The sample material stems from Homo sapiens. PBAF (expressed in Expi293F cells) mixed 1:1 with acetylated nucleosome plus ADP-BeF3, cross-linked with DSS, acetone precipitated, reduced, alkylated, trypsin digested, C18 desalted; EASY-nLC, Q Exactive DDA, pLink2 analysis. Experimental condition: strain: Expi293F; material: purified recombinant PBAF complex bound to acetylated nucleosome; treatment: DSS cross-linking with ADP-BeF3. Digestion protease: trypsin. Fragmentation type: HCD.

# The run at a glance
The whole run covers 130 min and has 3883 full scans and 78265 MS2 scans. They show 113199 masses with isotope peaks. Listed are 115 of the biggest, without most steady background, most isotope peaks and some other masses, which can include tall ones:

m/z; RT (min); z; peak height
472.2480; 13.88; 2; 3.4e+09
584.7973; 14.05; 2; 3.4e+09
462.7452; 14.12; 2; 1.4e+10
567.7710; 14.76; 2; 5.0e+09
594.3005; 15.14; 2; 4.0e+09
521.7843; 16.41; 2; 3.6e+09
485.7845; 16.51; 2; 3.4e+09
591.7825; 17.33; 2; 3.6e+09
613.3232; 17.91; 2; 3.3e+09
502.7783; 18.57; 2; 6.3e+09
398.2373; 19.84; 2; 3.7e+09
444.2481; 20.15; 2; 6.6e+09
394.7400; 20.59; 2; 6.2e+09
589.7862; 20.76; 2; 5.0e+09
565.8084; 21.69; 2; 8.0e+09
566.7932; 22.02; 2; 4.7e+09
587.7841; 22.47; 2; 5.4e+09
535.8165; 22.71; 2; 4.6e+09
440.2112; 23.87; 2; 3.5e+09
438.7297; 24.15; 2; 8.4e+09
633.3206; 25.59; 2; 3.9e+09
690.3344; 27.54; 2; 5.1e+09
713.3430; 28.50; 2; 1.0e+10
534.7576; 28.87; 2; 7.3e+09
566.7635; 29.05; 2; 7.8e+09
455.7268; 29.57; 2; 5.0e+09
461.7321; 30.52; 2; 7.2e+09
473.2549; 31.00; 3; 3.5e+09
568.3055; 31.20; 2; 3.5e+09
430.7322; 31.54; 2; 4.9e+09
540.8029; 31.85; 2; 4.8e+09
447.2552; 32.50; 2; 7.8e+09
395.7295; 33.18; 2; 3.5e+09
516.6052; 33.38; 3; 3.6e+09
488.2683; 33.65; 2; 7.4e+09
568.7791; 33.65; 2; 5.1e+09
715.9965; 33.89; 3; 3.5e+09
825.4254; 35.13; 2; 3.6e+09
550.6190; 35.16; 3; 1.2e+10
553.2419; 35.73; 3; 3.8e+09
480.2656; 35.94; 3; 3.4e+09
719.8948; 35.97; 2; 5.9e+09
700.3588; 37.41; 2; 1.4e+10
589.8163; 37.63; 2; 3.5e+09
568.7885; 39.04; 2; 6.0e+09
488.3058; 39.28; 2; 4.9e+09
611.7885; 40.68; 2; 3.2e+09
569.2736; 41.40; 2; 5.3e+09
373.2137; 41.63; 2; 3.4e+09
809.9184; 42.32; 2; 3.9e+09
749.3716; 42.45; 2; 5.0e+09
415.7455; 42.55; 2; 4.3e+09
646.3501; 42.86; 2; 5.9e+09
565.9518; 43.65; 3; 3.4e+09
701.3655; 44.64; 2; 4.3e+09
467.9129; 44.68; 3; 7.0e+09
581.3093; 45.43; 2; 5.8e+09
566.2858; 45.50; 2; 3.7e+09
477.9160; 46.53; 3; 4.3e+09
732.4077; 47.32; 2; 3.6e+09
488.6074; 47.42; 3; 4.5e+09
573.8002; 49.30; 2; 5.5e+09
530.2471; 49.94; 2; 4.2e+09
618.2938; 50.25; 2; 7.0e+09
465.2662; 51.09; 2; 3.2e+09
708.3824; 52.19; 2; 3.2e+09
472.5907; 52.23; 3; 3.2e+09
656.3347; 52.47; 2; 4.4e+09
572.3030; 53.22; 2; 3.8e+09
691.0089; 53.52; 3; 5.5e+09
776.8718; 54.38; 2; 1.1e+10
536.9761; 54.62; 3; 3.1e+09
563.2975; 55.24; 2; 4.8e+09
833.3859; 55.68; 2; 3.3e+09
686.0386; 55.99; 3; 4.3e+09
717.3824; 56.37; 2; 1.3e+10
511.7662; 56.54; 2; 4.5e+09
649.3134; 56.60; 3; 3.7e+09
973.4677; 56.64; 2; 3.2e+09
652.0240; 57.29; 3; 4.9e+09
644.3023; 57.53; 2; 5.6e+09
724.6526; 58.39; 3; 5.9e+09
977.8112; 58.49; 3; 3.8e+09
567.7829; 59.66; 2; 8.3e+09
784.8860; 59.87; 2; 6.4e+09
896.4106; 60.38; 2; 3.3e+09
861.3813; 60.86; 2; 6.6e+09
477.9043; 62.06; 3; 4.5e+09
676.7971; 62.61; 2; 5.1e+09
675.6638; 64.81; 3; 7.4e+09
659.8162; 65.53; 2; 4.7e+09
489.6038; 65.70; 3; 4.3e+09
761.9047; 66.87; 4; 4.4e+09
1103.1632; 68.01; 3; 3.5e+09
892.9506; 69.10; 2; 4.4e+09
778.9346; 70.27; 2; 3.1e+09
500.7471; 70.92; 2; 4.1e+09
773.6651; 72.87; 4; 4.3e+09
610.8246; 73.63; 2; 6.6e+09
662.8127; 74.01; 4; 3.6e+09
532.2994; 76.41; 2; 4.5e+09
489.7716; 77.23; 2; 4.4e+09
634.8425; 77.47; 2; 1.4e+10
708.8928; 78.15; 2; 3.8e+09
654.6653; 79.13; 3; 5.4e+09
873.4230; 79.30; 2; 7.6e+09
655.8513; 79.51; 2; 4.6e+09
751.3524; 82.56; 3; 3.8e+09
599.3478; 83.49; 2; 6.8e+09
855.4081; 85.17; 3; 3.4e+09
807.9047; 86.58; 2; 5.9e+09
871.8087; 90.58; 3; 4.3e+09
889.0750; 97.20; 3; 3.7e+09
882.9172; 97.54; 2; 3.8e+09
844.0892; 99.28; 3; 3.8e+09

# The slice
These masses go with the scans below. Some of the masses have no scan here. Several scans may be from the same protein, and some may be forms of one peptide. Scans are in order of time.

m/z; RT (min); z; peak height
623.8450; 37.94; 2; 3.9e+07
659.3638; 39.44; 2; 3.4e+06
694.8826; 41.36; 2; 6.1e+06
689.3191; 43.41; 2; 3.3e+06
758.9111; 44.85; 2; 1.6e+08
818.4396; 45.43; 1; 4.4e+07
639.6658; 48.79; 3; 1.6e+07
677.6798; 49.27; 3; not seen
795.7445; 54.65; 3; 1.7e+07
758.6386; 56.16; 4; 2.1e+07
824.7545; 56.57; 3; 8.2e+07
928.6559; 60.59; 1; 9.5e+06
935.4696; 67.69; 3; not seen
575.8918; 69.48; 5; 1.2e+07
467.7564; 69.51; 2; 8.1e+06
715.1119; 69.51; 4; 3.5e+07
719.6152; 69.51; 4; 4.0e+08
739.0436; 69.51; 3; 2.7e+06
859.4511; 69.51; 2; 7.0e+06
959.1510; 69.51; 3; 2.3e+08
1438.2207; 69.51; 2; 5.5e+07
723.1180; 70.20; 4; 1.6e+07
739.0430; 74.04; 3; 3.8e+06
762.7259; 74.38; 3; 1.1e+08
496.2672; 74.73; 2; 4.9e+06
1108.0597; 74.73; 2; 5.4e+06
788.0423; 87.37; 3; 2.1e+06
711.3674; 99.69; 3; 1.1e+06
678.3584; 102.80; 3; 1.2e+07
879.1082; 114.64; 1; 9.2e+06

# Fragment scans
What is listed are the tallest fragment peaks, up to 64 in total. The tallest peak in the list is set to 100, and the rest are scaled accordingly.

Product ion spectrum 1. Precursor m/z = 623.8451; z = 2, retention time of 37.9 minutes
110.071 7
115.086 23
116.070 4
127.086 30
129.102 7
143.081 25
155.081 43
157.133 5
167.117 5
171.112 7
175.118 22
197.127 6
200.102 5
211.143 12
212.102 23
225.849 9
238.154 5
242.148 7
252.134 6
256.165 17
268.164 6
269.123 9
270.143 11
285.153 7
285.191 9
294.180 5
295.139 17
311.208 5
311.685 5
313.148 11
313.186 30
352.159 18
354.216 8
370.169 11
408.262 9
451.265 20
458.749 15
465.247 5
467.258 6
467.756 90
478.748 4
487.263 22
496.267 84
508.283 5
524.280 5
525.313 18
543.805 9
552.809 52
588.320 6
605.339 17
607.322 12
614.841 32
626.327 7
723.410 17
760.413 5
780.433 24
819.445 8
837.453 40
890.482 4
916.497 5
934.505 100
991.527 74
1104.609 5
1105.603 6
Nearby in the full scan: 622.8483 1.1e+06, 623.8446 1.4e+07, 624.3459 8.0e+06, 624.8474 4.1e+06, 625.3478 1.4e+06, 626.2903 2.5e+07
What each peak is: a2 at 115.086; internal-GP-CO at 127.086; b2 at 143.081; internal-GP at 155.081; internal-LG at 171.112; y1 at 175.118; internal-PV at 197.127; internal-GPG at 212.102; b3-H2O at 238.154; internal-ALG at 242.148; internal-PGP at 252.134; b3 at 256.165; internal-LGP at 268.164; internal-GPGG at 269.123; a4 at 285.191; internal-PPV at 294.180; internal-PGGT at 313.148; b4 at 313.186; y4-NH3 at 451.265; y10-H2O^2+ at 458.749; b6 at 467.258; y10^2+ at 467.756; y11-H2O^2+ at 487.263; y11^2+ at 496.267; y5-NH3 at 508.283; b7 at 524.280; y5 at 525.313; y12-H2O^2+ at 543.805; y12^2+ at 552.809; y6-NH3 at 605.339; b8-H2O at 607.322; prec-H2O^2+ at 614.841; y7 at 723.410; y8 at 780.433; y9-H2O at 819.445; y9 at 837.453; y10-H2O at 916.497; y10 at 934.505; y11 at 991.527; y12 at 1104.609; y12 isotope at 1105.603
ID: AALGPGGTPGPPVR
Probability correct: 99%

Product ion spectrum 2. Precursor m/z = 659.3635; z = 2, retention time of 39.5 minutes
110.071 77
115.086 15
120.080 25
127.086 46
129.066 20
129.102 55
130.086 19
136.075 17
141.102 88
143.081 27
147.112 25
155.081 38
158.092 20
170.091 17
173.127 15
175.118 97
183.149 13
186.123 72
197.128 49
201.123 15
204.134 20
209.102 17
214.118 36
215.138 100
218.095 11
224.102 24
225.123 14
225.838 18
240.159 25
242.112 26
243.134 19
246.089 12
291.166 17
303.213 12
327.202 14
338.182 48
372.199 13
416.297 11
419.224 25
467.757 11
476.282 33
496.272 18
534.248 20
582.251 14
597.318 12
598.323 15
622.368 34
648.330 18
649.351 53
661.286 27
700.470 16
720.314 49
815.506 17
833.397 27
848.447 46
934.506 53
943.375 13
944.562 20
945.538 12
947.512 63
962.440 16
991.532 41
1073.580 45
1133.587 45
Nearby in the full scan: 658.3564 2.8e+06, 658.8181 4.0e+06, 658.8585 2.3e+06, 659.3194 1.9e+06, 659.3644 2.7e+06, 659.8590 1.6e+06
Compared with scan 1, this peptide measures about 71.04 Da heavier. Shared peaks include scan 1's b2, y1, y10, y10^2+, y11 and y11^2+. Moved by the same mass: scan 1's b3 to 327.202 (b4 here).
What each peak is: a2 at 115.086; b2 at 143.081; y1-NH3 at 158.092; y1 at 175.118; a3 at 186.123; b3 at 214.118; b4 at 327.202; y9^2+ at 419.224; y10^2+ at 467.757; y11^2+ at 496.272; y6 at 622.368; y10 at 934.506; y11 at 991.532
ID: AAALGPGGTPGPPVR
Probability correct: 99%

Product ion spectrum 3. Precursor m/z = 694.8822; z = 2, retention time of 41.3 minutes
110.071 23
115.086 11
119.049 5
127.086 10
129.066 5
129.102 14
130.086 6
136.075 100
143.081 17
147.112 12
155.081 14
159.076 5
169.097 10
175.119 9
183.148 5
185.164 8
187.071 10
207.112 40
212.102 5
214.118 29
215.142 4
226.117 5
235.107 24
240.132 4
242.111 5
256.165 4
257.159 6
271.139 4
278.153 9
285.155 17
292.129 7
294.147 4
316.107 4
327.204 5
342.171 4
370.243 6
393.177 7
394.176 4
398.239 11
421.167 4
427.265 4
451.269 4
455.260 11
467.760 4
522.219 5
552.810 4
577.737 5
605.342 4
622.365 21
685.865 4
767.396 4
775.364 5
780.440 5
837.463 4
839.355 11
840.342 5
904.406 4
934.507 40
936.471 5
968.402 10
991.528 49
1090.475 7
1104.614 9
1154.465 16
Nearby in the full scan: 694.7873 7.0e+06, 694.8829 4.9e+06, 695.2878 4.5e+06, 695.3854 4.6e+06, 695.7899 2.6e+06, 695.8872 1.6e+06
Compared with scan 2, this peptide measures about 71.04 Da heavier. Shared peaks include scan 2's b2, b3, y1, y6, y10, y10^2+ and y11. Shifted by that mass: that scan's b4 to 398.239 (b5 here).
What each peak is: a2 at 115.086; b2 at 143.081; y1 at 175.119; internal-GPG at 212.102; b3 at 214.118; internal-AAL at 256.165; y2-NH3 at 257.159; b4 at 285.155; internal-AAAL at 327.204; a5 at 370.243; b5 at 398.239; a6 at 427.265; y4-NH3 at 451.269; b6 at 455.260; y10^2+ at 467.760; y12^2+ at 552.810; y6-NH3 at 605.342; y6 at 622.365; b10 at 767.396; y8 at 780.440; y9 at 837.463; y10 at 934.507; y11 at 991.528; y12 at 1104.614
ID: AAAALGPGGTPGPPVR
Probability correct: 99%

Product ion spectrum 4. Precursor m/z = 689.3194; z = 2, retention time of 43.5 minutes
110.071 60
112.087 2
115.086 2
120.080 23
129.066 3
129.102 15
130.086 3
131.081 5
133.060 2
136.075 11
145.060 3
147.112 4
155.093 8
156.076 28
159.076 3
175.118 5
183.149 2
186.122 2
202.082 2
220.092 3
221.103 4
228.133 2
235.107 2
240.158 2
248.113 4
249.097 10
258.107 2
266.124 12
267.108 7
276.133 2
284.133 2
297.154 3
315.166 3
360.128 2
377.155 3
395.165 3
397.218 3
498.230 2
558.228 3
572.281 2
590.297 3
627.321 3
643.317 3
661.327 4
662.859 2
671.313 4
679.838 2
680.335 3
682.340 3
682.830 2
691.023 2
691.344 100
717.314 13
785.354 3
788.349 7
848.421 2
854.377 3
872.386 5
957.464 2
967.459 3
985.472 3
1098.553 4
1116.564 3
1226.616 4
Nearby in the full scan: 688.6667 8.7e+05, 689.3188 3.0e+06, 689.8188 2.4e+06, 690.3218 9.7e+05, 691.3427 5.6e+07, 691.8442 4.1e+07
What each peak is: Imm-F at 120.080; b2 at 129.066; y2 at 133.060; y3-H2O at 202.082; y3 at 220.092; b3 at 276.133; b6-H2O at 572.281; b6 at 590.297; b7-H2O at 643.317; b7 at 661.327; y10 at 717.314; y11 at 788.349
ID: AGFQSVAPSGGAGASGG
Probability correct: 90%

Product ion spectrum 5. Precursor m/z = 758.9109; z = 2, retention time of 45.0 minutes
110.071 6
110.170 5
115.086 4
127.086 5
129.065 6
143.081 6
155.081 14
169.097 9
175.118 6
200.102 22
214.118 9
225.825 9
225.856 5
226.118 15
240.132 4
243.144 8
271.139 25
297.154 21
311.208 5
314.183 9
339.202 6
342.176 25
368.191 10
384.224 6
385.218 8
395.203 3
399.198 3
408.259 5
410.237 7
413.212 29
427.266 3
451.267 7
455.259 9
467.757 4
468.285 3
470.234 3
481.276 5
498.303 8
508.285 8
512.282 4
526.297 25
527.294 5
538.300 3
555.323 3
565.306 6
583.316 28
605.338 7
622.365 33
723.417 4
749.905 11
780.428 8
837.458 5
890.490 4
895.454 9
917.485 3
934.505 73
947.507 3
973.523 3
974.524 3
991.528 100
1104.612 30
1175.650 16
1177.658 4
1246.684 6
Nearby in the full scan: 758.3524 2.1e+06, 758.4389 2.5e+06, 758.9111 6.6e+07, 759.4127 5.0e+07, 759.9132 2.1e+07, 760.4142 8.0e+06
Against scan 3, this peptide measures about 128.06 Da heavier. Shared peaks include that scan's y1, y6, y8, y9, y10, y10^2+, y11 and y12. Shifted by that mass: that scan's b2 to 271.139 (b4 here), b3 to 342.176 (b5 here), b4 to 413.212 (b6 here), b5 to 526.297 (b7 here), b6 to 583.316 (b8 here).
What each peak is: internal-AA-CO at 115.086; internal-GP-CO at 127.086; b2 at 129.065; internal-AA at 143.081; internal-GP at 155.081; y1 at 175.118; b3 at 200.102; internal-AAA at 214.118; a4 at 243.144; b4 at 271.139; a5 at 314.183; internal-ALGP at 339.202; b5 at 342.176; a6 at 385.218; b6-H2O at 395.203; b6 at 413.212; y4-NH3 at 451.267; y10^2+ at 467.757; a7 at 498.303; b7-H2O at 508.285; b7 at 526.297; a8 at 555.323; b8-H2O at 565.306; b8 at 583.316; y6-NH3 at 605.338; y6 at 622.365; y7 at 723.417; prec-H2O^2+ at 749.905; y8 at 780.428; y9 at 837.458; b12 at 895.454; y10-NH3 at 917.485; y10 at 934.505; y11-H2O at 973.523; y11-H2O isotope at 974.524; y11 at 991.528; y12 at 1104.612; y13 at 1175.650; y14 at 1246.684
ID: AGAAAALGPGGTPGPPVR
Probability correct: 99%

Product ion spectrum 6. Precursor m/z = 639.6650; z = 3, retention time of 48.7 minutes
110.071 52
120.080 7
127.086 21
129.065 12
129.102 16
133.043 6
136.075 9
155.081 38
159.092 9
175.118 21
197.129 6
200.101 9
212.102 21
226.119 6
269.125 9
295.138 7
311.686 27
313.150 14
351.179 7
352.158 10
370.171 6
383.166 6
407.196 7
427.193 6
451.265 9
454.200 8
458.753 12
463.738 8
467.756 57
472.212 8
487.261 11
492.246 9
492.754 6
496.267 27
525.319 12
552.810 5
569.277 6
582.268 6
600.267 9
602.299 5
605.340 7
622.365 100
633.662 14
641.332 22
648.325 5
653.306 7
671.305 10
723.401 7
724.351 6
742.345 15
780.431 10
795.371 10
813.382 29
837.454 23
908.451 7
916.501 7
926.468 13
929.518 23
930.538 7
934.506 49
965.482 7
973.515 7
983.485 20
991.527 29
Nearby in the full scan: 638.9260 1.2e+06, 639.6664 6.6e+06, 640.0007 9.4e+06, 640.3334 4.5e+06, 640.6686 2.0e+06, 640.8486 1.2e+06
Against scan 5, this peptide measures about 400.17 Da heavier. The peaks in common include scan 5's b3, y1, y6, y8, y9, y10, y10^2+ and y11. Moved by the same mass: scan 5's b4 to 671.305 (b10 here), b5 to 742.345 (b11 here), b6 to 813.382 (b12 here), b7 to 926.468 (b13 here), b8 to 983.485 (b14 here).
What each peak is: internal-GP-CO at 127.086; b2 at 129.065; internal-GP at 155.081; y1 at 175.118; internal-PV at 197.129; b3 at 200.101; internal-GPG at 212.102; b4-H2O at 269.125; y6^2+ at 311.686; internal-PGGT at 313.150; b6-H2O at 383.166; y4-NH3 at 451.265; b7-H2O at 454.200; y10-H2O^2+ at 458.753; y10^2+ at 467.756; b7 at 472.212; y11-H2O^2+ at 487.261; y11^2+ at 496.267; y12^2+ at 552.810; b9 at 600.267; y6-NH3 at 605.340; y6 at 622.365; prec-H2O^3+ at 633.662; b10 at 671.305; b11 at 742.345; y8 at 780.431; b12-H2O at 795.371; b12 at 813.382; y9 at 837.454; b13-H2O at 908.451; y10-H2O at 916.501; b13 at 926.468; y10 at 934.506; b14-H2O at 965.482; y11-H2O at 973.515; b14 at 983.485; y11 at 991.527
ID: AGASGGAGAAAALGPGGTPGPPVR
Probability correct: 99%

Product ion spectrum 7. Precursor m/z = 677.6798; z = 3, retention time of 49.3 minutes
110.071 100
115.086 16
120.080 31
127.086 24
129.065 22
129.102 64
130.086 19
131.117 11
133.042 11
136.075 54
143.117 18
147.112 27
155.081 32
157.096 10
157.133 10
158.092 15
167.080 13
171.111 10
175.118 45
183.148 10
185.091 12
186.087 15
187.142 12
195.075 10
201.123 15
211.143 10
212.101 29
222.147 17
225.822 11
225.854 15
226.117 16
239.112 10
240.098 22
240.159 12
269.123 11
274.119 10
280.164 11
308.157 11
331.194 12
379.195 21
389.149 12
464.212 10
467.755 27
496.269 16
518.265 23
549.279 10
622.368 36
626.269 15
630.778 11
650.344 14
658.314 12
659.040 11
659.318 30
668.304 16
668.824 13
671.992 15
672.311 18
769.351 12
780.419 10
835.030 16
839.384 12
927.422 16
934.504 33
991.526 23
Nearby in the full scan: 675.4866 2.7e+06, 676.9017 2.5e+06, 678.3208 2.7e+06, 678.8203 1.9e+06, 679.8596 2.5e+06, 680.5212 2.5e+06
Compared with scan 6, this peptide measures about 114.04 Da heavier. Recurring here: scan 6's y1, y6, y10, y10^2+, y11 and y11^2+. Moved by the same mass: scan 6's b12 to 927.422 (b14 here).
What each peak is: a3 at 158.092; y1 at 175.118; b3 at 186.087; y10^2+ at 467.755; y11^2+ at 496.269; y6 at 622.368; b14 at 927.422; y10 at 934.504; y11 at 991.526
ID: GGAGASGGAGAAAALGPGGTPGPPVR
Probability correct: 60%

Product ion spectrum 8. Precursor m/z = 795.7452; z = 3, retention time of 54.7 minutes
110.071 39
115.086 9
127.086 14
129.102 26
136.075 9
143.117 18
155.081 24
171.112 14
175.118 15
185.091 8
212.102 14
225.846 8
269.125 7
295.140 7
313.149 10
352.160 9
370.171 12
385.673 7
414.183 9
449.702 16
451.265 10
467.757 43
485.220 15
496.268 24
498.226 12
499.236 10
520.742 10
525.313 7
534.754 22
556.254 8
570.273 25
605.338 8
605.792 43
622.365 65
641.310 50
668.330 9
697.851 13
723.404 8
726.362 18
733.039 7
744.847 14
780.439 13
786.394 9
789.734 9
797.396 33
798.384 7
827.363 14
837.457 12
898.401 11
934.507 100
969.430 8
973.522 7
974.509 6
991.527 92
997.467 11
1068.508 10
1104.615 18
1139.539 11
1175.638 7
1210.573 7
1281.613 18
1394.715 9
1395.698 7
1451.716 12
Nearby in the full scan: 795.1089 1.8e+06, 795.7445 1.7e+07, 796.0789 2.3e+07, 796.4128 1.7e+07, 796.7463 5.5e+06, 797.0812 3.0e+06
Against scan 6, this peptide measures about 468.24 Da heavier. Shared peaks include that scan's y1, y6, y8, y9, y10, y10^2+, y11 and y11^2+. Moved by the same mass: scan 6's b3 to 668.330 (b9 here), b9 to 1068.508 (b15 here), b10 to 1139.539 (b16 here), b11 to 1210.573 (b17 here), b12 to 1281.613 (b18 here).
What each peak is: internal-GP-CO at 127.086; a2 at 143.117; internal-GP at 155.081; b2 at 171.112; y1 at 175.118; internal-PS at 185.091; internal-GPG at 212.102; internal-GPGG at 269.125; internal-APSG at 313.149; internal-PSGGA at 370.171; y4-NH3 at 451.265; y10^2+ at 467.757; y11^2+ at 496.268; y5 at 525.313; y6-NH3 at 605.338; y6 at 622.365; b9 at 668.330; y8 at 780.439; prec-H2O^3+ at 789.734; y9 at 837.457; y10 at 934.507; y11-H2O at 973.522; y11-NH3 at 974.509; y11 at 991.527; b14 at 997.467; b15 at 1068.508; y12 at 1104.615; b16 at 1139.539; y13 at 1175.638; b17 at 1210.573; b18 at 1281.613; b20 at 1451.716
ID: VAPSGGAGASGGAGAAAALGPGGTPGPPVR
Probability correct: 99%

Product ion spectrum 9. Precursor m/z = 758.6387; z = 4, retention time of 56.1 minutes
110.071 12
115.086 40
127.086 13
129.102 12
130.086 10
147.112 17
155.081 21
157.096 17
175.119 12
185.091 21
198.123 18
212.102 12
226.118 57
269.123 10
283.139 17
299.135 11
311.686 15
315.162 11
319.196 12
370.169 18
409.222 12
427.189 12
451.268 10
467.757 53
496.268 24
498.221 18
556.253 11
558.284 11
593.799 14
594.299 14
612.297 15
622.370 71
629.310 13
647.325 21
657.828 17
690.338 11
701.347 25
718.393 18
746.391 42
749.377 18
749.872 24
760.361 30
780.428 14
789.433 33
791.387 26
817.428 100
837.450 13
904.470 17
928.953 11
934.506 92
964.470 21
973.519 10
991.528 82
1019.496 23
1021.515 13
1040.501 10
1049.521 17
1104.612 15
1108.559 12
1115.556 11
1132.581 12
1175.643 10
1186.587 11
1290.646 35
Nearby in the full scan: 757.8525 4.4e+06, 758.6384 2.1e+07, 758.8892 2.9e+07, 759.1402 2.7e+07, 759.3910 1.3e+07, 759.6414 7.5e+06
Relative to scan 8, the neutral mass is about 646.31 Da heavier. Recurring here: that scan's y8, y9, y10, y10^2+, y11, y11^2+, y12 and y13. Shifted by that mass: that scan's b2 to 817.428 (b8 here).
What each peak is: internal-GP-CO at 127.086; internal-GP at 155.081; internal-PS-CO at 157.096; y1 at 175.119; internal-PS at 185.091; internal-GPG at 212.102; internal-GPGG at 269.123; internal-PSGG at 299.135; y6^2+ at 311.686; b6-H2O^2+ at 315.162; internal-PSGGA at 370.169; b8^2+ at 409.222; internal-PSGGAG at 427.189; y4-NH3 at 451.268; y10^2+ at 467.757; y11^2+ at 496.268; b12^2+ at 558.284; b13^2+ at 593.799; b13^2+ isotope at 594.299; y6 at 622.370; b6-H2O at 629.310; b6 at 647.325; b15^2+ at 657.828; b16^2+ at 701.347; a7 at 718.393; b7 at 746.391; y8 at 780.428; a8 at 789.433; b8 at 817.428; y9 at 837.450; b23^2+ at 928.953; y10 at 934.506; b24^2+ at 964.470; y11-H2O at 973.519; y11 at 991.528; b26^2+ at 1049.521; y12 at 1104.612; b12 at 1115.556; y13 at 1175.643; b13 at 1186.587
ID: RAGFQSVAPSGGAGASGGAGAAAALGPGGTPGPPVR
Probability correct: 90%

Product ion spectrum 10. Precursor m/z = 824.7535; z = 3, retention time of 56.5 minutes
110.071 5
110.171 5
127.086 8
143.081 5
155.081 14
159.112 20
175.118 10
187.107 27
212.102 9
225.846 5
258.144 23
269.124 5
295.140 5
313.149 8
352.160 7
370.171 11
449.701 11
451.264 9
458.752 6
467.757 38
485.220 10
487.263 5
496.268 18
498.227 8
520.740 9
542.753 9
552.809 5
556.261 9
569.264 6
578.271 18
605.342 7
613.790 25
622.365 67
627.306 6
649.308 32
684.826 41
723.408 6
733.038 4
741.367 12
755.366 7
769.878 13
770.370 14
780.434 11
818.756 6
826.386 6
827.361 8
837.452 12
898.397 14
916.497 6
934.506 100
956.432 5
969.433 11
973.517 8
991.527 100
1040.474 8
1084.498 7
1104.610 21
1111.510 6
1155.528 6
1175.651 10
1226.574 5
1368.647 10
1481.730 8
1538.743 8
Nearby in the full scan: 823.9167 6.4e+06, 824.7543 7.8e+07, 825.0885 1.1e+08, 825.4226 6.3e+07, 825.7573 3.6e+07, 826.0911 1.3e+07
Relative to scan 8, the neutral mass is about 87.02 Da heavier. The peaks in common include scan 8's y8, y9, y10, y10^2+, y11, y11^2+, y12 and y13. Shifted by that mass: scan 8's b2 to 258.144 (b3 here), b9 to 755.366 (b10 here), b14 to 1084.498 (b15 here), b15 to 1155.528 (b16 here), b16 to 1226.574 (b17 here).
What each peak is: internal-GP-CO at 127.086; internal-AA at 143.081; internal-GP at 155.081; a2 at 159.112; y1 at 175.118; b2 at 187.107; internal-GPG at 212.102; b3 at 258.144; internal-GPGG at 269.124; internal-APSG at 313.149; internal-PSGGA at 370.171; y4-NH3 at 451.264; y10-H2O^2+ at 458.752; y10^2+ at 467.757; y11-H2O^2+ at 487.263; y11^2+ at 496.268; y12^2+ at 552.809; y6-NH3 at 605.342; y6 at 622.365; b8 at 627.306; y7 at 723.408; b10 at 755.366; y8 at 780.434; prec-H2O^3+ at 818.756; y9 at 837.452; y10-H2O at 916.497; y10 at 934.506; b13 at 956.432; y11-H2O at 973.517; y11 at 991.527; b15 at 1084.498; y12 at 1104.610; b16 at 1155.528; y13 at 1175.651; b17 at 1226.574; b19 at 1368.647; b20 at 1481.730; b21 at 1538.743
ID: SVAPSGGAGASGGAGAAAALGPGGTPGPPVR
Probability correct: 99%

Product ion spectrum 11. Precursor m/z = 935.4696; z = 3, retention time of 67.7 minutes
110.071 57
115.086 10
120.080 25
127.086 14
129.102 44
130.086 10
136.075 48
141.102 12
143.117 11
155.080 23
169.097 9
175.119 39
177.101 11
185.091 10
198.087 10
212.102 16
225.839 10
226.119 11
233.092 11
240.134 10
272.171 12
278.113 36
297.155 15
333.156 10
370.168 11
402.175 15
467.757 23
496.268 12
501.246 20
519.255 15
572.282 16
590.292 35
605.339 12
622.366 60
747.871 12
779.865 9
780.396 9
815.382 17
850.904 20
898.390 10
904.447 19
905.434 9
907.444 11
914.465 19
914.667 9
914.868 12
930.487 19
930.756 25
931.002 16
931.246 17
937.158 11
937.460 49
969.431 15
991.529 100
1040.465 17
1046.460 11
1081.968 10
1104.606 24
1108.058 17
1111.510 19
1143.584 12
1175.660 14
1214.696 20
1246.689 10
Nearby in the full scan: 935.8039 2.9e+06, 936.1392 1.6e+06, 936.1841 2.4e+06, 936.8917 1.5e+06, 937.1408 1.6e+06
Against scan 9, the neutral mass is about 227.14 Da lighter. The peaks in common include scan 9's y1, y6, y10^2+, y11, y11^2+, y12 and y13. Shifted by that mass: that scan's b7 to 519.255 (b5 here), b8 to 590.292 (b6 here).
What each peak is: Imm-F at 120.080; y1 at 175.119; a2 at 177.101; internal-GPG at 212.102; b3 at 333.156; internal-PSGGA at 370.168; b4-H2O at 402.175; y10^2+ at 467.757; y11^2+ at 496.268; b5-H2O at 501.246; b5 at 519.255; b6-H2O at 572.282; b6 at 590.292; y6-NH3 at 605.339; y6 at 622.366; y11 at 991.529; y12 at 1104.606; y28^2+ at 1108.058; y29^2+ at 1143.584; y13 at 1175.660; y14 at 1246.689
ID: GFQSVAPSGGAGASGGAGAAAALGPGGTPGPPVR
Probability correct: 90%

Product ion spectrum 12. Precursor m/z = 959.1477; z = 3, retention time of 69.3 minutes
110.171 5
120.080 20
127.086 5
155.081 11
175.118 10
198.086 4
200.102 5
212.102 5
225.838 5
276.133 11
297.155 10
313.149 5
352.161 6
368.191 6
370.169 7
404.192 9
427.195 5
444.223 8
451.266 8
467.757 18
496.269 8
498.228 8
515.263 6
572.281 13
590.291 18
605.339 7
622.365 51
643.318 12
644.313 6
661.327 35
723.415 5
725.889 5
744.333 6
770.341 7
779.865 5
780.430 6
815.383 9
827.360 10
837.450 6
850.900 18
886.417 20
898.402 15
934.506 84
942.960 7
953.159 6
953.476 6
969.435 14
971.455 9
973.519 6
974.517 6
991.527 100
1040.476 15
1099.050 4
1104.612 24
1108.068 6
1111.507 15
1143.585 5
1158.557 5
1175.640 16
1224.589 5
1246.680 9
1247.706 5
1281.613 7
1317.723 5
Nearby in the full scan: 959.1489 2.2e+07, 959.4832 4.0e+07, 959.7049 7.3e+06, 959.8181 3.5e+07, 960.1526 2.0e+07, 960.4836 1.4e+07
Relative to scan 11, the neutral mass is about 71.03 Da heavier. The peaks in common include scan 11's y10^2+, y11, y11^2+, y12, y13, y14, y28^2+ and y29^2+. Shifted by that mass: scan 11's b3 to 404.192 (b4 here), b5 to 590.291 (b6 here), b6 to 661.327 (b7 here).
What each peak is: Imm-F at 120.080; internal-GP-CO at 127.086; internal-GP at 155.081; y1 at 175.118; internal-AGA at 200.102; internal-GPG at 212.102; b3 at 276.133; internal-APSG at 313.149; internal-PSGGA at 370.169; b4 at 404.192; internal-PSGGAG at 427.195; y4-NH3 at 451.266; y10^2+ at 467.757; y11^2+ at 496.269; b6-H2O at 572.281; b6 at 590.291; y6-NH3 at 605.339; y6 at 622.365; b7-H2O at 643.318; b7 at 661.327; y7 at 723.415; y8 at 780.430; y9 at 837.450; y10 at 934.506; prec-NH3^3+ at 953.476; y11-H2O at 973.519; y11-H2O isotope at 974.517; y11 at 991.527; y28-H2O^2+ at 1099.050; y12 at 1104.612; y28^2+ at 1108.068; y29^2+ at 1143.585; b14 at 1158.557; y13 at 1175.640; y14 at 1246.680; y15 at 1317.723
ID: AGFQSVAPSGGAGASGGAGAAAALGPGGTPGPPVR
Probability correct: 90%

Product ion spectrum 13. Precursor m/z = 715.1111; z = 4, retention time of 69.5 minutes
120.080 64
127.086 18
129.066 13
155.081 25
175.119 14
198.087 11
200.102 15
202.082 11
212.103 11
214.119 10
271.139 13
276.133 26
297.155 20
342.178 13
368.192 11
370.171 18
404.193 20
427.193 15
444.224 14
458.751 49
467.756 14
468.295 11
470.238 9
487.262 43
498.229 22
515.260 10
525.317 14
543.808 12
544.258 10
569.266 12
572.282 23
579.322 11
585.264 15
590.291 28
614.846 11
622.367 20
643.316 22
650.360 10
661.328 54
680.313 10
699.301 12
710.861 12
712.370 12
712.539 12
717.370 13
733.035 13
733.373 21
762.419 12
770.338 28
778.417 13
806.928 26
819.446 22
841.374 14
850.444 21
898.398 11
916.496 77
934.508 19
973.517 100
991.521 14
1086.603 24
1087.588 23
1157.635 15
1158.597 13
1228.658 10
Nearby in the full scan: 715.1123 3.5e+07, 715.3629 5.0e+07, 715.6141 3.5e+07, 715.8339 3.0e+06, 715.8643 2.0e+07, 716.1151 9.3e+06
What each peak is: none made
ID: no confident match

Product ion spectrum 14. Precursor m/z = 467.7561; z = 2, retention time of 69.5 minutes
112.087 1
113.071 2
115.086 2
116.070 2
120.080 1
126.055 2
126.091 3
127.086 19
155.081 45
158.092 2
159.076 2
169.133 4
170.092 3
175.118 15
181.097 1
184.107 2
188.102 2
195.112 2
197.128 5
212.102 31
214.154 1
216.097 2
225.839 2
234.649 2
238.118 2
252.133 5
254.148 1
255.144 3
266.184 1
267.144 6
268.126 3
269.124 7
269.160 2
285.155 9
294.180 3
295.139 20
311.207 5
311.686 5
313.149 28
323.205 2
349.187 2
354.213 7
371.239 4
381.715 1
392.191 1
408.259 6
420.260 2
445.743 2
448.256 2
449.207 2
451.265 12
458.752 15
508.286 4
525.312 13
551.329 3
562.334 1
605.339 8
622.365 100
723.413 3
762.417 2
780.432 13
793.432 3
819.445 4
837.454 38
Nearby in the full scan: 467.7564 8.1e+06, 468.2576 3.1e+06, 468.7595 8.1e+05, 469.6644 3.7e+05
Relative to scan 1, this peptide measures about 312.18 Da lighter. Recurring here: scan 1's y1, y5, y7, y8 and y9. Shifted by that mass: scan 1's b6 to 155.081 (b2 here), b7 to 212.102 (b3 here).
What each peak is: Imm-R-NH3 at 112.087; a2 at 127.086; b2 at 155.081; y1-NH3 at 158.092; internal-GT at 159.076; internal-PV-CO at 169.133; y1 at 175.118; a3 at 184.107; internal-PP at 195.112; internal-PV at 197.128; b3 at 212.102; internal-GGT at 216.097; internal-PGP at 252.133; a4 at 285.155; internal-PPV at 294.180; b4-H2O at 295.139; y6^2+ at 311.686; b4 at 313.149; internal-PGPP at 349.187; y3-NH3 at 354.213; y3 at 371.239; y8-H2O^2+ at 381.715; b5-H2O at 392.191; internal-PGPPV at 448.256; y4-NH3 at 451.265; prec-H2O^2+ at 458.752; y5-NH3 at 508.286; y5 at 525.312; y6-NH3 at 605.339; y6 at 622.365; y7 at 723.413; y8-H2O at 762.417; y8 at 780.432; y9-H2O at 819.445; y9 at 837.454
ID: PGGTPGPPVR
Probability correct: 99%

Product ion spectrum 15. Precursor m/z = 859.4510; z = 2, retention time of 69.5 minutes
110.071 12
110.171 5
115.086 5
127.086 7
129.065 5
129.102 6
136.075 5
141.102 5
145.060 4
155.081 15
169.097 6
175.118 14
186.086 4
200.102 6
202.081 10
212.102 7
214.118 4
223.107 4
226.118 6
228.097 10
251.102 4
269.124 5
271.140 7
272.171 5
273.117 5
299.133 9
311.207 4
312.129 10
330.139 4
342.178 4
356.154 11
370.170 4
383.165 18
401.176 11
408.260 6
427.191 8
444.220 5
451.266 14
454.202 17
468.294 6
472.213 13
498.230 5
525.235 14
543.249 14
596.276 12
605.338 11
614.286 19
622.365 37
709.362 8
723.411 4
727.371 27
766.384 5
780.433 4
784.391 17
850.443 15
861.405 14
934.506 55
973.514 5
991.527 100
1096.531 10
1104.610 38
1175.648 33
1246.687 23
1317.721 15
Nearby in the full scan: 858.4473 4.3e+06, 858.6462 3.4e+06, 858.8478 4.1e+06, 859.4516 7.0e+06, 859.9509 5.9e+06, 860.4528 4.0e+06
Against scan 6, the neutral mass is about 199.09 Da lighter. The peaks in common include that scan's y1, y6, y8, y10 and y11. Moved by the same mass: that scan's b9 to 401.176 (b6 here), b10 to 472.213 (b7 here), b11 to 543.249 (b8 here), b12 to 614.286 (b9 here), b13 to 727.371 (b10 here).
What each peak is: internal-GP-CO at 127.086; internal-GA at 129.065; b2 at 145.060; internal-GP at 155.081; y1 at 175.118; internal-GGA at 186.086; internal-AGA at 200.102; b3 at 202.081; internal-GPG at 212.102; internal-AAA at 214.118; internal-GPGG at 269.124; internal-AGAA at 271.140; b4 at 273.117; b5-H2O at 312.129; b5 at 330.139; b6-H2O at 383.165; b6 at 401.176; a7 at 444.220; y4-NH3 at 451.266; b7-H2O at 454.202; y4 at 468.294; b7 at 472.213; b8-H2O at 525.235; b8 at 543.249; b9-H2O at 596.276; y6-NH3 at 605.338; b9 at 614.286; y6 at 622.365; b10-H2O at 709.362; y7 at 723.411; b10 at 727.371; b11-H2O at 766.384; y8 at 780.433; b11 at 784.391; prec-H2O^2+ at 850.443; y10 at 934.506; y11-H2O at 973.514; y11 at 991.527; b15 at 1096.531; y12 at 1104.610; y13 at 1175.648; y14 at 1246.687; y15 at 1317.721
ID: SGGAGAAAALGPGGTPGPPVR
Probability correct: 99%

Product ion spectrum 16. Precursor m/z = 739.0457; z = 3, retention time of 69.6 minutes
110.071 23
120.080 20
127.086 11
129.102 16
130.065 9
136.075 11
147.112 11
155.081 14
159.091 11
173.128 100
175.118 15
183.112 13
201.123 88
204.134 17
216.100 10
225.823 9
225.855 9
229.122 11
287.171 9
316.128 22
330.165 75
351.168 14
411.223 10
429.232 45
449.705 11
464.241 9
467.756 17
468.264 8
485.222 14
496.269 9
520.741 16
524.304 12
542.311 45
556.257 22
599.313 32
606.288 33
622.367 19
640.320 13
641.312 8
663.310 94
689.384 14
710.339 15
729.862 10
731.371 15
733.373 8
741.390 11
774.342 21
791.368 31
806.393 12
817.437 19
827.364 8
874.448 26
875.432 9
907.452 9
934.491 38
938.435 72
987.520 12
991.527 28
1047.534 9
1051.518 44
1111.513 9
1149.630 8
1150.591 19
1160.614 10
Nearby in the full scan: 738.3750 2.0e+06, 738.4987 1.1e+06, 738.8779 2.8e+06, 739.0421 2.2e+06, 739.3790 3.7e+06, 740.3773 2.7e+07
Relative to scan 8, this peptide measures about 170.10 Da lighter. Shared peaks include that scan's y1, y6, y10^2+, y11 and y11^2+. Shifted by that mass: that scan's b14 to 827.364 (b12 here), b18 to 1111.513 (b16 here).
What each peak is: y1 at 175.118; y10^2+ at 467.756; y11^2+ at 496.269; y6 at 622.367; prec-NH3^3+ at 733.373; b12 at 827.364; y25^2+ at 987.520; y11 at 991.527; b16 at 1111.513
ID: PSGGAGASGGAGAAAALGPGGTPGPPVR
Probability correct: 90%

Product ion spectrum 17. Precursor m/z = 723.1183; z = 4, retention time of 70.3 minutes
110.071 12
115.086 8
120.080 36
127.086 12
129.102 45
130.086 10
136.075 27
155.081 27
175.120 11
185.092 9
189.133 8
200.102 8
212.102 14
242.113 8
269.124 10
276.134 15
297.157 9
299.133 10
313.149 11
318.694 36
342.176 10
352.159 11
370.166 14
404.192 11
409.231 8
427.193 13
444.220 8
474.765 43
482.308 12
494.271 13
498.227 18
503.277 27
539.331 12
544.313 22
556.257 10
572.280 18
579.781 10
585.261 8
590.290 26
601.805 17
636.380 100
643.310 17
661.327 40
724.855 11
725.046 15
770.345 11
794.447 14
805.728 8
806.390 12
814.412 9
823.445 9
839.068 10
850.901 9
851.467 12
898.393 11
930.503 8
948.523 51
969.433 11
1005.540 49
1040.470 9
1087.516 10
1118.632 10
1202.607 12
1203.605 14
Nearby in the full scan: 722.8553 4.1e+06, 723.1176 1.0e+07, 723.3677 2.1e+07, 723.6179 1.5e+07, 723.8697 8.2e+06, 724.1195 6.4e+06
What each peak is: Imm-F at 120.080; internal-GP-CO at 127.086; internal-GP at 155.081; internal-PS at 185.092; y1 at 189.133; internal-AGA at 200.102; internal-GPG at 212.102; internal-PSG at 242.113; internal-GPGG at 269.124; b3 at 276.134; internal-PSGG at 299.133; internal-APSG at 313.149; y6^2+ at 318.694; b4 at 404.192; internal-PSGGAG at 427.193; y10^2+ at 474.765; y4 at 482.308; y11-H2O^2+ at 494.271; y11^2+ at 503.277; y5 at 539.331; b6-H2O at 572.280; b6 at 590.290; y6 at 636.380; b7-H2O at 643.310; b7 at 661.327; y8 at 794.447; y9 at 851.467; y10 at 948.523; y11 at 1005.540; b13 at 1087.516; y12 at 1118.632
ID: AGFQSVAPSGGAGASGGAGAAAALGPGGTPGPPVR(me)
Probability correct: 40%

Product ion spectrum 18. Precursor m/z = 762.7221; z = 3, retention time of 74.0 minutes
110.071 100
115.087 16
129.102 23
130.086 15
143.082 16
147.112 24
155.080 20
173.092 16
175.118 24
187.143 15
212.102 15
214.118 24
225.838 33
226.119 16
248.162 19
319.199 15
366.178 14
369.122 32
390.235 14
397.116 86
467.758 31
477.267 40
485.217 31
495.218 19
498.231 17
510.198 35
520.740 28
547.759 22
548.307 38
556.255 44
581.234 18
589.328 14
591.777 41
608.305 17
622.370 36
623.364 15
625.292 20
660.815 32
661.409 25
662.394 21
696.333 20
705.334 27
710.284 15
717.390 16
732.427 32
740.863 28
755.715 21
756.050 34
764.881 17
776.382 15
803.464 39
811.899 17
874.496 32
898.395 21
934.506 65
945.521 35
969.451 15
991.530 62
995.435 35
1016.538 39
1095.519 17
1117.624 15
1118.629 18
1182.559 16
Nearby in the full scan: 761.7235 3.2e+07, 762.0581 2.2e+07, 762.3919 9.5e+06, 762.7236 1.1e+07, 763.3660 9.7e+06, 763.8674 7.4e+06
Relative to scan 16, the neutral mass is about 71.03 Da heavier. The peaks in common include that scan's y1, y6, y10^2+ and y11. Moved by the same mass: that scan's b12 to 898.395 (b13 here), b16 to 1182.559 (b17 here).
What each peak is: y1 at 175.118; y10^2+ at 467.758; b7 at 498.231; y6 at 622.370; b13 at 898.395; y10 at 934.506; b14 at 969.451; y11 at 991.530; b17 at 1182.559
ID: APSGGAGASGGAGAAAALGPGGTPGPPVR
Probability correct: 90%

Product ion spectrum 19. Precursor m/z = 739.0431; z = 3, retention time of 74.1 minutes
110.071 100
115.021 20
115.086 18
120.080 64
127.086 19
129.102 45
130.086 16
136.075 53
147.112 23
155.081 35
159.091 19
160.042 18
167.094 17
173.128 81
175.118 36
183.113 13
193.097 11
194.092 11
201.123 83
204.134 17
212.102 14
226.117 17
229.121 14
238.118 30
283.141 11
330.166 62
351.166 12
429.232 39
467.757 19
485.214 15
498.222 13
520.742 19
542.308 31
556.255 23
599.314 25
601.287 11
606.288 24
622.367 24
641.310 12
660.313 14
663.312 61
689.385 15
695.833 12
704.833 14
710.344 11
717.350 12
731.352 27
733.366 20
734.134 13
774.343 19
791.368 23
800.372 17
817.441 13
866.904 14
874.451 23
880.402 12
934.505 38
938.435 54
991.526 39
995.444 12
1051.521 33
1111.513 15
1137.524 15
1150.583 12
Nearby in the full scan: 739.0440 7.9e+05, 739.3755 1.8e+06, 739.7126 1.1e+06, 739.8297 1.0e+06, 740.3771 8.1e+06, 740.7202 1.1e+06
Same precursor as scan 16, but 5 min later. Recurring here: scan 16's b16, y1, y6, y10^2+ and y11.
What each peak is: y1 at 175.118; y10^2+ at 467.757; b7 at 498.222; y6 at 622.367; prec-NH3^3+ at 733.366; y10 at 934.505; y11 at 991.526; b16 at 1111.513
ID: PSGGAGASGGAGAAAALGPGGTPGPPVR
Probability correct: 60%

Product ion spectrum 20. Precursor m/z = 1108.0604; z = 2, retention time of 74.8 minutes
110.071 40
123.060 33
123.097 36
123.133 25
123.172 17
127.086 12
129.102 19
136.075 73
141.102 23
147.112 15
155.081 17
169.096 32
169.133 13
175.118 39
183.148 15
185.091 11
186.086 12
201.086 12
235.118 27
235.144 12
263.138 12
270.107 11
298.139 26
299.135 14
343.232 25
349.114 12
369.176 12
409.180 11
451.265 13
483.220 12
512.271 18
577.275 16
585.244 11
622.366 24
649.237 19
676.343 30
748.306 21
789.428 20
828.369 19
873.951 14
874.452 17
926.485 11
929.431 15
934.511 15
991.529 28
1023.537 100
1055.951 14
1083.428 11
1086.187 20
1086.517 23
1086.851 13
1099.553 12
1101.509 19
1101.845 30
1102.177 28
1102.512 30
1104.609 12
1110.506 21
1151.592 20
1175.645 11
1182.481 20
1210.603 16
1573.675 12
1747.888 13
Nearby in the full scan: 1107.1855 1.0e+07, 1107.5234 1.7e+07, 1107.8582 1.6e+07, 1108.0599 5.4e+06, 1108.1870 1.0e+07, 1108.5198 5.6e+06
Same neutral mass as scan 16, at another charge, but 5 min later. The peaks in common include that scan's y1, y6 and y11.
What each peak is: y1 at 175.118; b2 at 185.091; b4 at 299.135; b6-H2O at 409.180; y4-NH3 at 451.265; y6 at 622.366; y10 at 934.511; y11 at 991.529; prec-NH3^2+ at 1099.553; y12 at 1104.609; y13 at 1175.645
ID: PSGGAGASGGAGAAAALGPGGTPGPPVR
Probability correct: 90%

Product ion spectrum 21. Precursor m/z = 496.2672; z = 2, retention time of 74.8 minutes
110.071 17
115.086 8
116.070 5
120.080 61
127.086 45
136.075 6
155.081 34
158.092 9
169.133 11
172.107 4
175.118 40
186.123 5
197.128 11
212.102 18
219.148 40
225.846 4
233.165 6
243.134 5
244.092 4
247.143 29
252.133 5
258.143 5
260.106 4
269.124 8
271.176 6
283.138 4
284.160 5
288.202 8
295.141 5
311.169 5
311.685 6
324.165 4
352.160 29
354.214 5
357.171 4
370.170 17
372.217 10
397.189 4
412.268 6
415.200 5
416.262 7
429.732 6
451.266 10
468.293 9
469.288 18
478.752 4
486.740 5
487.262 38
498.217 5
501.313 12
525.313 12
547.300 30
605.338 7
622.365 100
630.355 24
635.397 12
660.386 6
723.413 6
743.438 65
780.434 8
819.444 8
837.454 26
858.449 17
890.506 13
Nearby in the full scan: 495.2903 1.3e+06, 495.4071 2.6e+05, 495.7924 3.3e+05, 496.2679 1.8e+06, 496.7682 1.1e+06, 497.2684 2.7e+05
Relative to scan 14, the neutral mass is about 57.02 Da heavier. The peaks in common include that scan's y1, y5, y6, y6^2+, y7, y8 and y9. Shifted by that mass: that scan's b2 to 212.102 (b3 here), b3 to 269.124 (b4 here), b4 to 370.170 (b5 here).
What each peak is: a2 at 127.086; b2 at 155.081; y1-NH3 at 158.092; internal-PV-CO at 169.133; y1 at 175.118; internal-PV at 197.128; b3 at 212.102; internal-PGP at 252.133; b4 at 269.124; y6^2+ at 311.685; b5-H2O at 352.160; y3-NH3 at 354.214; b5 at 370.170; y4-NH3 at 451.266; y4 at 468.293; prec-H2O^2+ at 487.262; y5 at 525.313; y6-NH3 at 605.338; y6 at 622.365; y7 at 723.413; y8 at 780.434; y9-H2O at 819.444; y9 at 837.454
ID: GPGGTPGPPVR
Probability correct: 99%

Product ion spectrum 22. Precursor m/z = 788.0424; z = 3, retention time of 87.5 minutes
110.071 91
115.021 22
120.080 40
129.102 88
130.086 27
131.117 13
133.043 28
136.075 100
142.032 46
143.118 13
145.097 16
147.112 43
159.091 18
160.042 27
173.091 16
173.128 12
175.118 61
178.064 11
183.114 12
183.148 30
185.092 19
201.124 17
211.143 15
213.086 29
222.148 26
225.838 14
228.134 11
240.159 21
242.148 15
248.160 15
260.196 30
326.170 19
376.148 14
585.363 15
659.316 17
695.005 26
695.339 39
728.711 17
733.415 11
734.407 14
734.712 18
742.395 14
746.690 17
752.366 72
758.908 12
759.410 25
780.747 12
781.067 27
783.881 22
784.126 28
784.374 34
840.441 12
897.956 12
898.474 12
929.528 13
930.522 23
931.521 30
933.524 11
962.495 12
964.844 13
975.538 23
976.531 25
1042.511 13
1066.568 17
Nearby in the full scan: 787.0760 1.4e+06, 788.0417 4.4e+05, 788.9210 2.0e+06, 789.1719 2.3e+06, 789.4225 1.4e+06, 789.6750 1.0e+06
What each peak is: none made
ID: unidentified

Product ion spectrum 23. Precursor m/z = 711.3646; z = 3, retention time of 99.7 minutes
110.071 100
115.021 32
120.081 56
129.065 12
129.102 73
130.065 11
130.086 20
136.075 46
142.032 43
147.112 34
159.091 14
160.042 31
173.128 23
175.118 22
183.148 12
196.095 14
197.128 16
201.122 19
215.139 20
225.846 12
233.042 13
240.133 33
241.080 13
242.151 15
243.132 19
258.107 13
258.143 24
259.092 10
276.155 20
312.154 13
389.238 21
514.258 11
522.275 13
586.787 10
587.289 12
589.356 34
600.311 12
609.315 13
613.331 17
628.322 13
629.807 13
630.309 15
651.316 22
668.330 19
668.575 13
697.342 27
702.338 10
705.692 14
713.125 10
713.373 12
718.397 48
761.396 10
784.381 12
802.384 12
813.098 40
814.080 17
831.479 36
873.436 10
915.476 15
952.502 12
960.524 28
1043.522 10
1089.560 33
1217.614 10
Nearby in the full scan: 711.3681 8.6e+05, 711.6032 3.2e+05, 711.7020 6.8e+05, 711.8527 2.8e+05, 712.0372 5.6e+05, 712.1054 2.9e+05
What each peak is: y1-H2O at 129.102; y1-NH3 at 130.086; y1 at 147.112; b2-H2O at 240.133; b2 at 258.143; y2 at 276.155; y3 at 389.238; b9^2+ at 522.275; b10^2+ at 586.787; b10^2+ isotope at 587.289; y5 at 589.356; y10-H2O^2+ at 600.311; y10^2+ at 609.315; b5 at 628.322; b11^2+ at 651.316; b6-H2O at 697.342; prec-NH3^3+ at 705.692; y6 at 718.397; b7-H2O at 784.381; b7 at 802.384; y7 at 831.479; b8 at 915.476; y8 at 960.524; b9 at 1043.522; y9 at 1089.560; y10 at 1217.614
ID: EKEQLSSLQEELESLLEK
Probability correct: 99%

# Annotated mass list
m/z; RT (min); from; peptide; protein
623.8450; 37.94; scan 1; AALGPGGTPGPPVR; SMARCD1
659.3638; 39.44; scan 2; AAALGPGGTPGPPVR; SMARCD1
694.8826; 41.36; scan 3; AAAALGPGGTPGPPVR; SMARCD1
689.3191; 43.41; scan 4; AGFQSVAPSGGAGASGG; SMARCD1
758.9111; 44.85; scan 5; AGAAAALGPGGTPGPPVR; SMARCD1
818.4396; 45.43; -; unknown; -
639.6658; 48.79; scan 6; AGASGGAGAAAALGPGGTPGPPVR; SMARCD1
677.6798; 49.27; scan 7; GGAGASGGAGAAAALGPGGTPGPPVR (uncertain); SMARCD1, if the peptide is right
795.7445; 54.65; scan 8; VAPSGGAGASGGAGAAAALGPGGTPGPPVR; SMARCD1
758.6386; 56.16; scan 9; RAGFQSVAPSGGAGASGGAGAAAALGPGGTPGPPVR; SMARCD1
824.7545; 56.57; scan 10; SVAPSGGAGASGGAGAAAALGPGGTPGPPVR; SMARCD1
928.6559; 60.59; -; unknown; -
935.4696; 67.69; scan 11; GFQSVAPSGGAGASGGAGAAAALGPGGTPGPPVR; SMARCD1
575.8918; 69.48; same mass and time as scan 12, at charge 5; AGFQSVAPSGGAGASGGAGAAAALGPGGTPGPPVR; SMARCD1
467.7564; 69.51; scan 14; PGGTPGPPVR; SMARCD1
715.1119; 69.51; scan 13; unknown; -
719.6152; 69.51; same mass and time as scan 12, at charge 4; AGFQSVAPSGGAGASGGAGAAAALGPGGTPGPPVR; SMARCD1
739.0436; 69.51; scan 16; PSGGAGASGGAGAAAALGPGGTPGPPVR; SMARCD1
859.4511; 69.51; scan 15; SGGAGAAAALGPGGTPGPPVR; SMARCD1
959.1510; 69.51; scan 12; AGFQSVAPSGGAGASGGAGAAAALGPGGTPGPPVR; SMARCD1
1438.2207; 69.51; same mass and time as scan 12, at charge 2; AGFQSVAPSGGAGASGGAGAAAALGPGGTPGPPVR; SMARCD1
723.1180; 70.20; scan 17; AGFQSVAPSGGAGASGGAGAAAALGPGGTPGPPVR(me) (only a guess); SMARCD1, if the peptide is right
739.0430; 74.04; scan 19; PSGGAGASGGAGAAAALGPGGTPGPPVR (uncertain); SMARCD1, if the peptide is right
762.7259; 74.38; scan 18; APSGGAGASGGAGAAAALGPGGTPGPPVR; SMARCD1
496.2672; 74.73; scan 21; GPGGTPGPPVR; SMARCD1
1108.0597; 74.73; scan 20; PSGGAGASGGAGAAAALGPGGTPGPPVR; SMARCD1
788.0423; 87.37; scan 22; unknown; -
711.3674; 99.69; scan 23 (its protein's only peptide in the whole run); EKEQLSSLQEELESLLEK; TAF7 (rests on one peptide)
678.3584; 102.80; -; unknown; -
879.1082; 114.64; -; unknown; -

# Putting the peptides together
- Scans 1, 2, 3, 4, 5, 6, 8, 9, 10, 11, 12, 14, 15, 16, 18, 20 and 21: 16 peptides of SWI/SNF-related matrix-associated actin-dependent regulator of chromatin subfamily D member 1 (SMARCD1, Q96GM5). These scans cover residues 4-39 of its 515 residues. Scans 7, 17 and 19 may belong here too.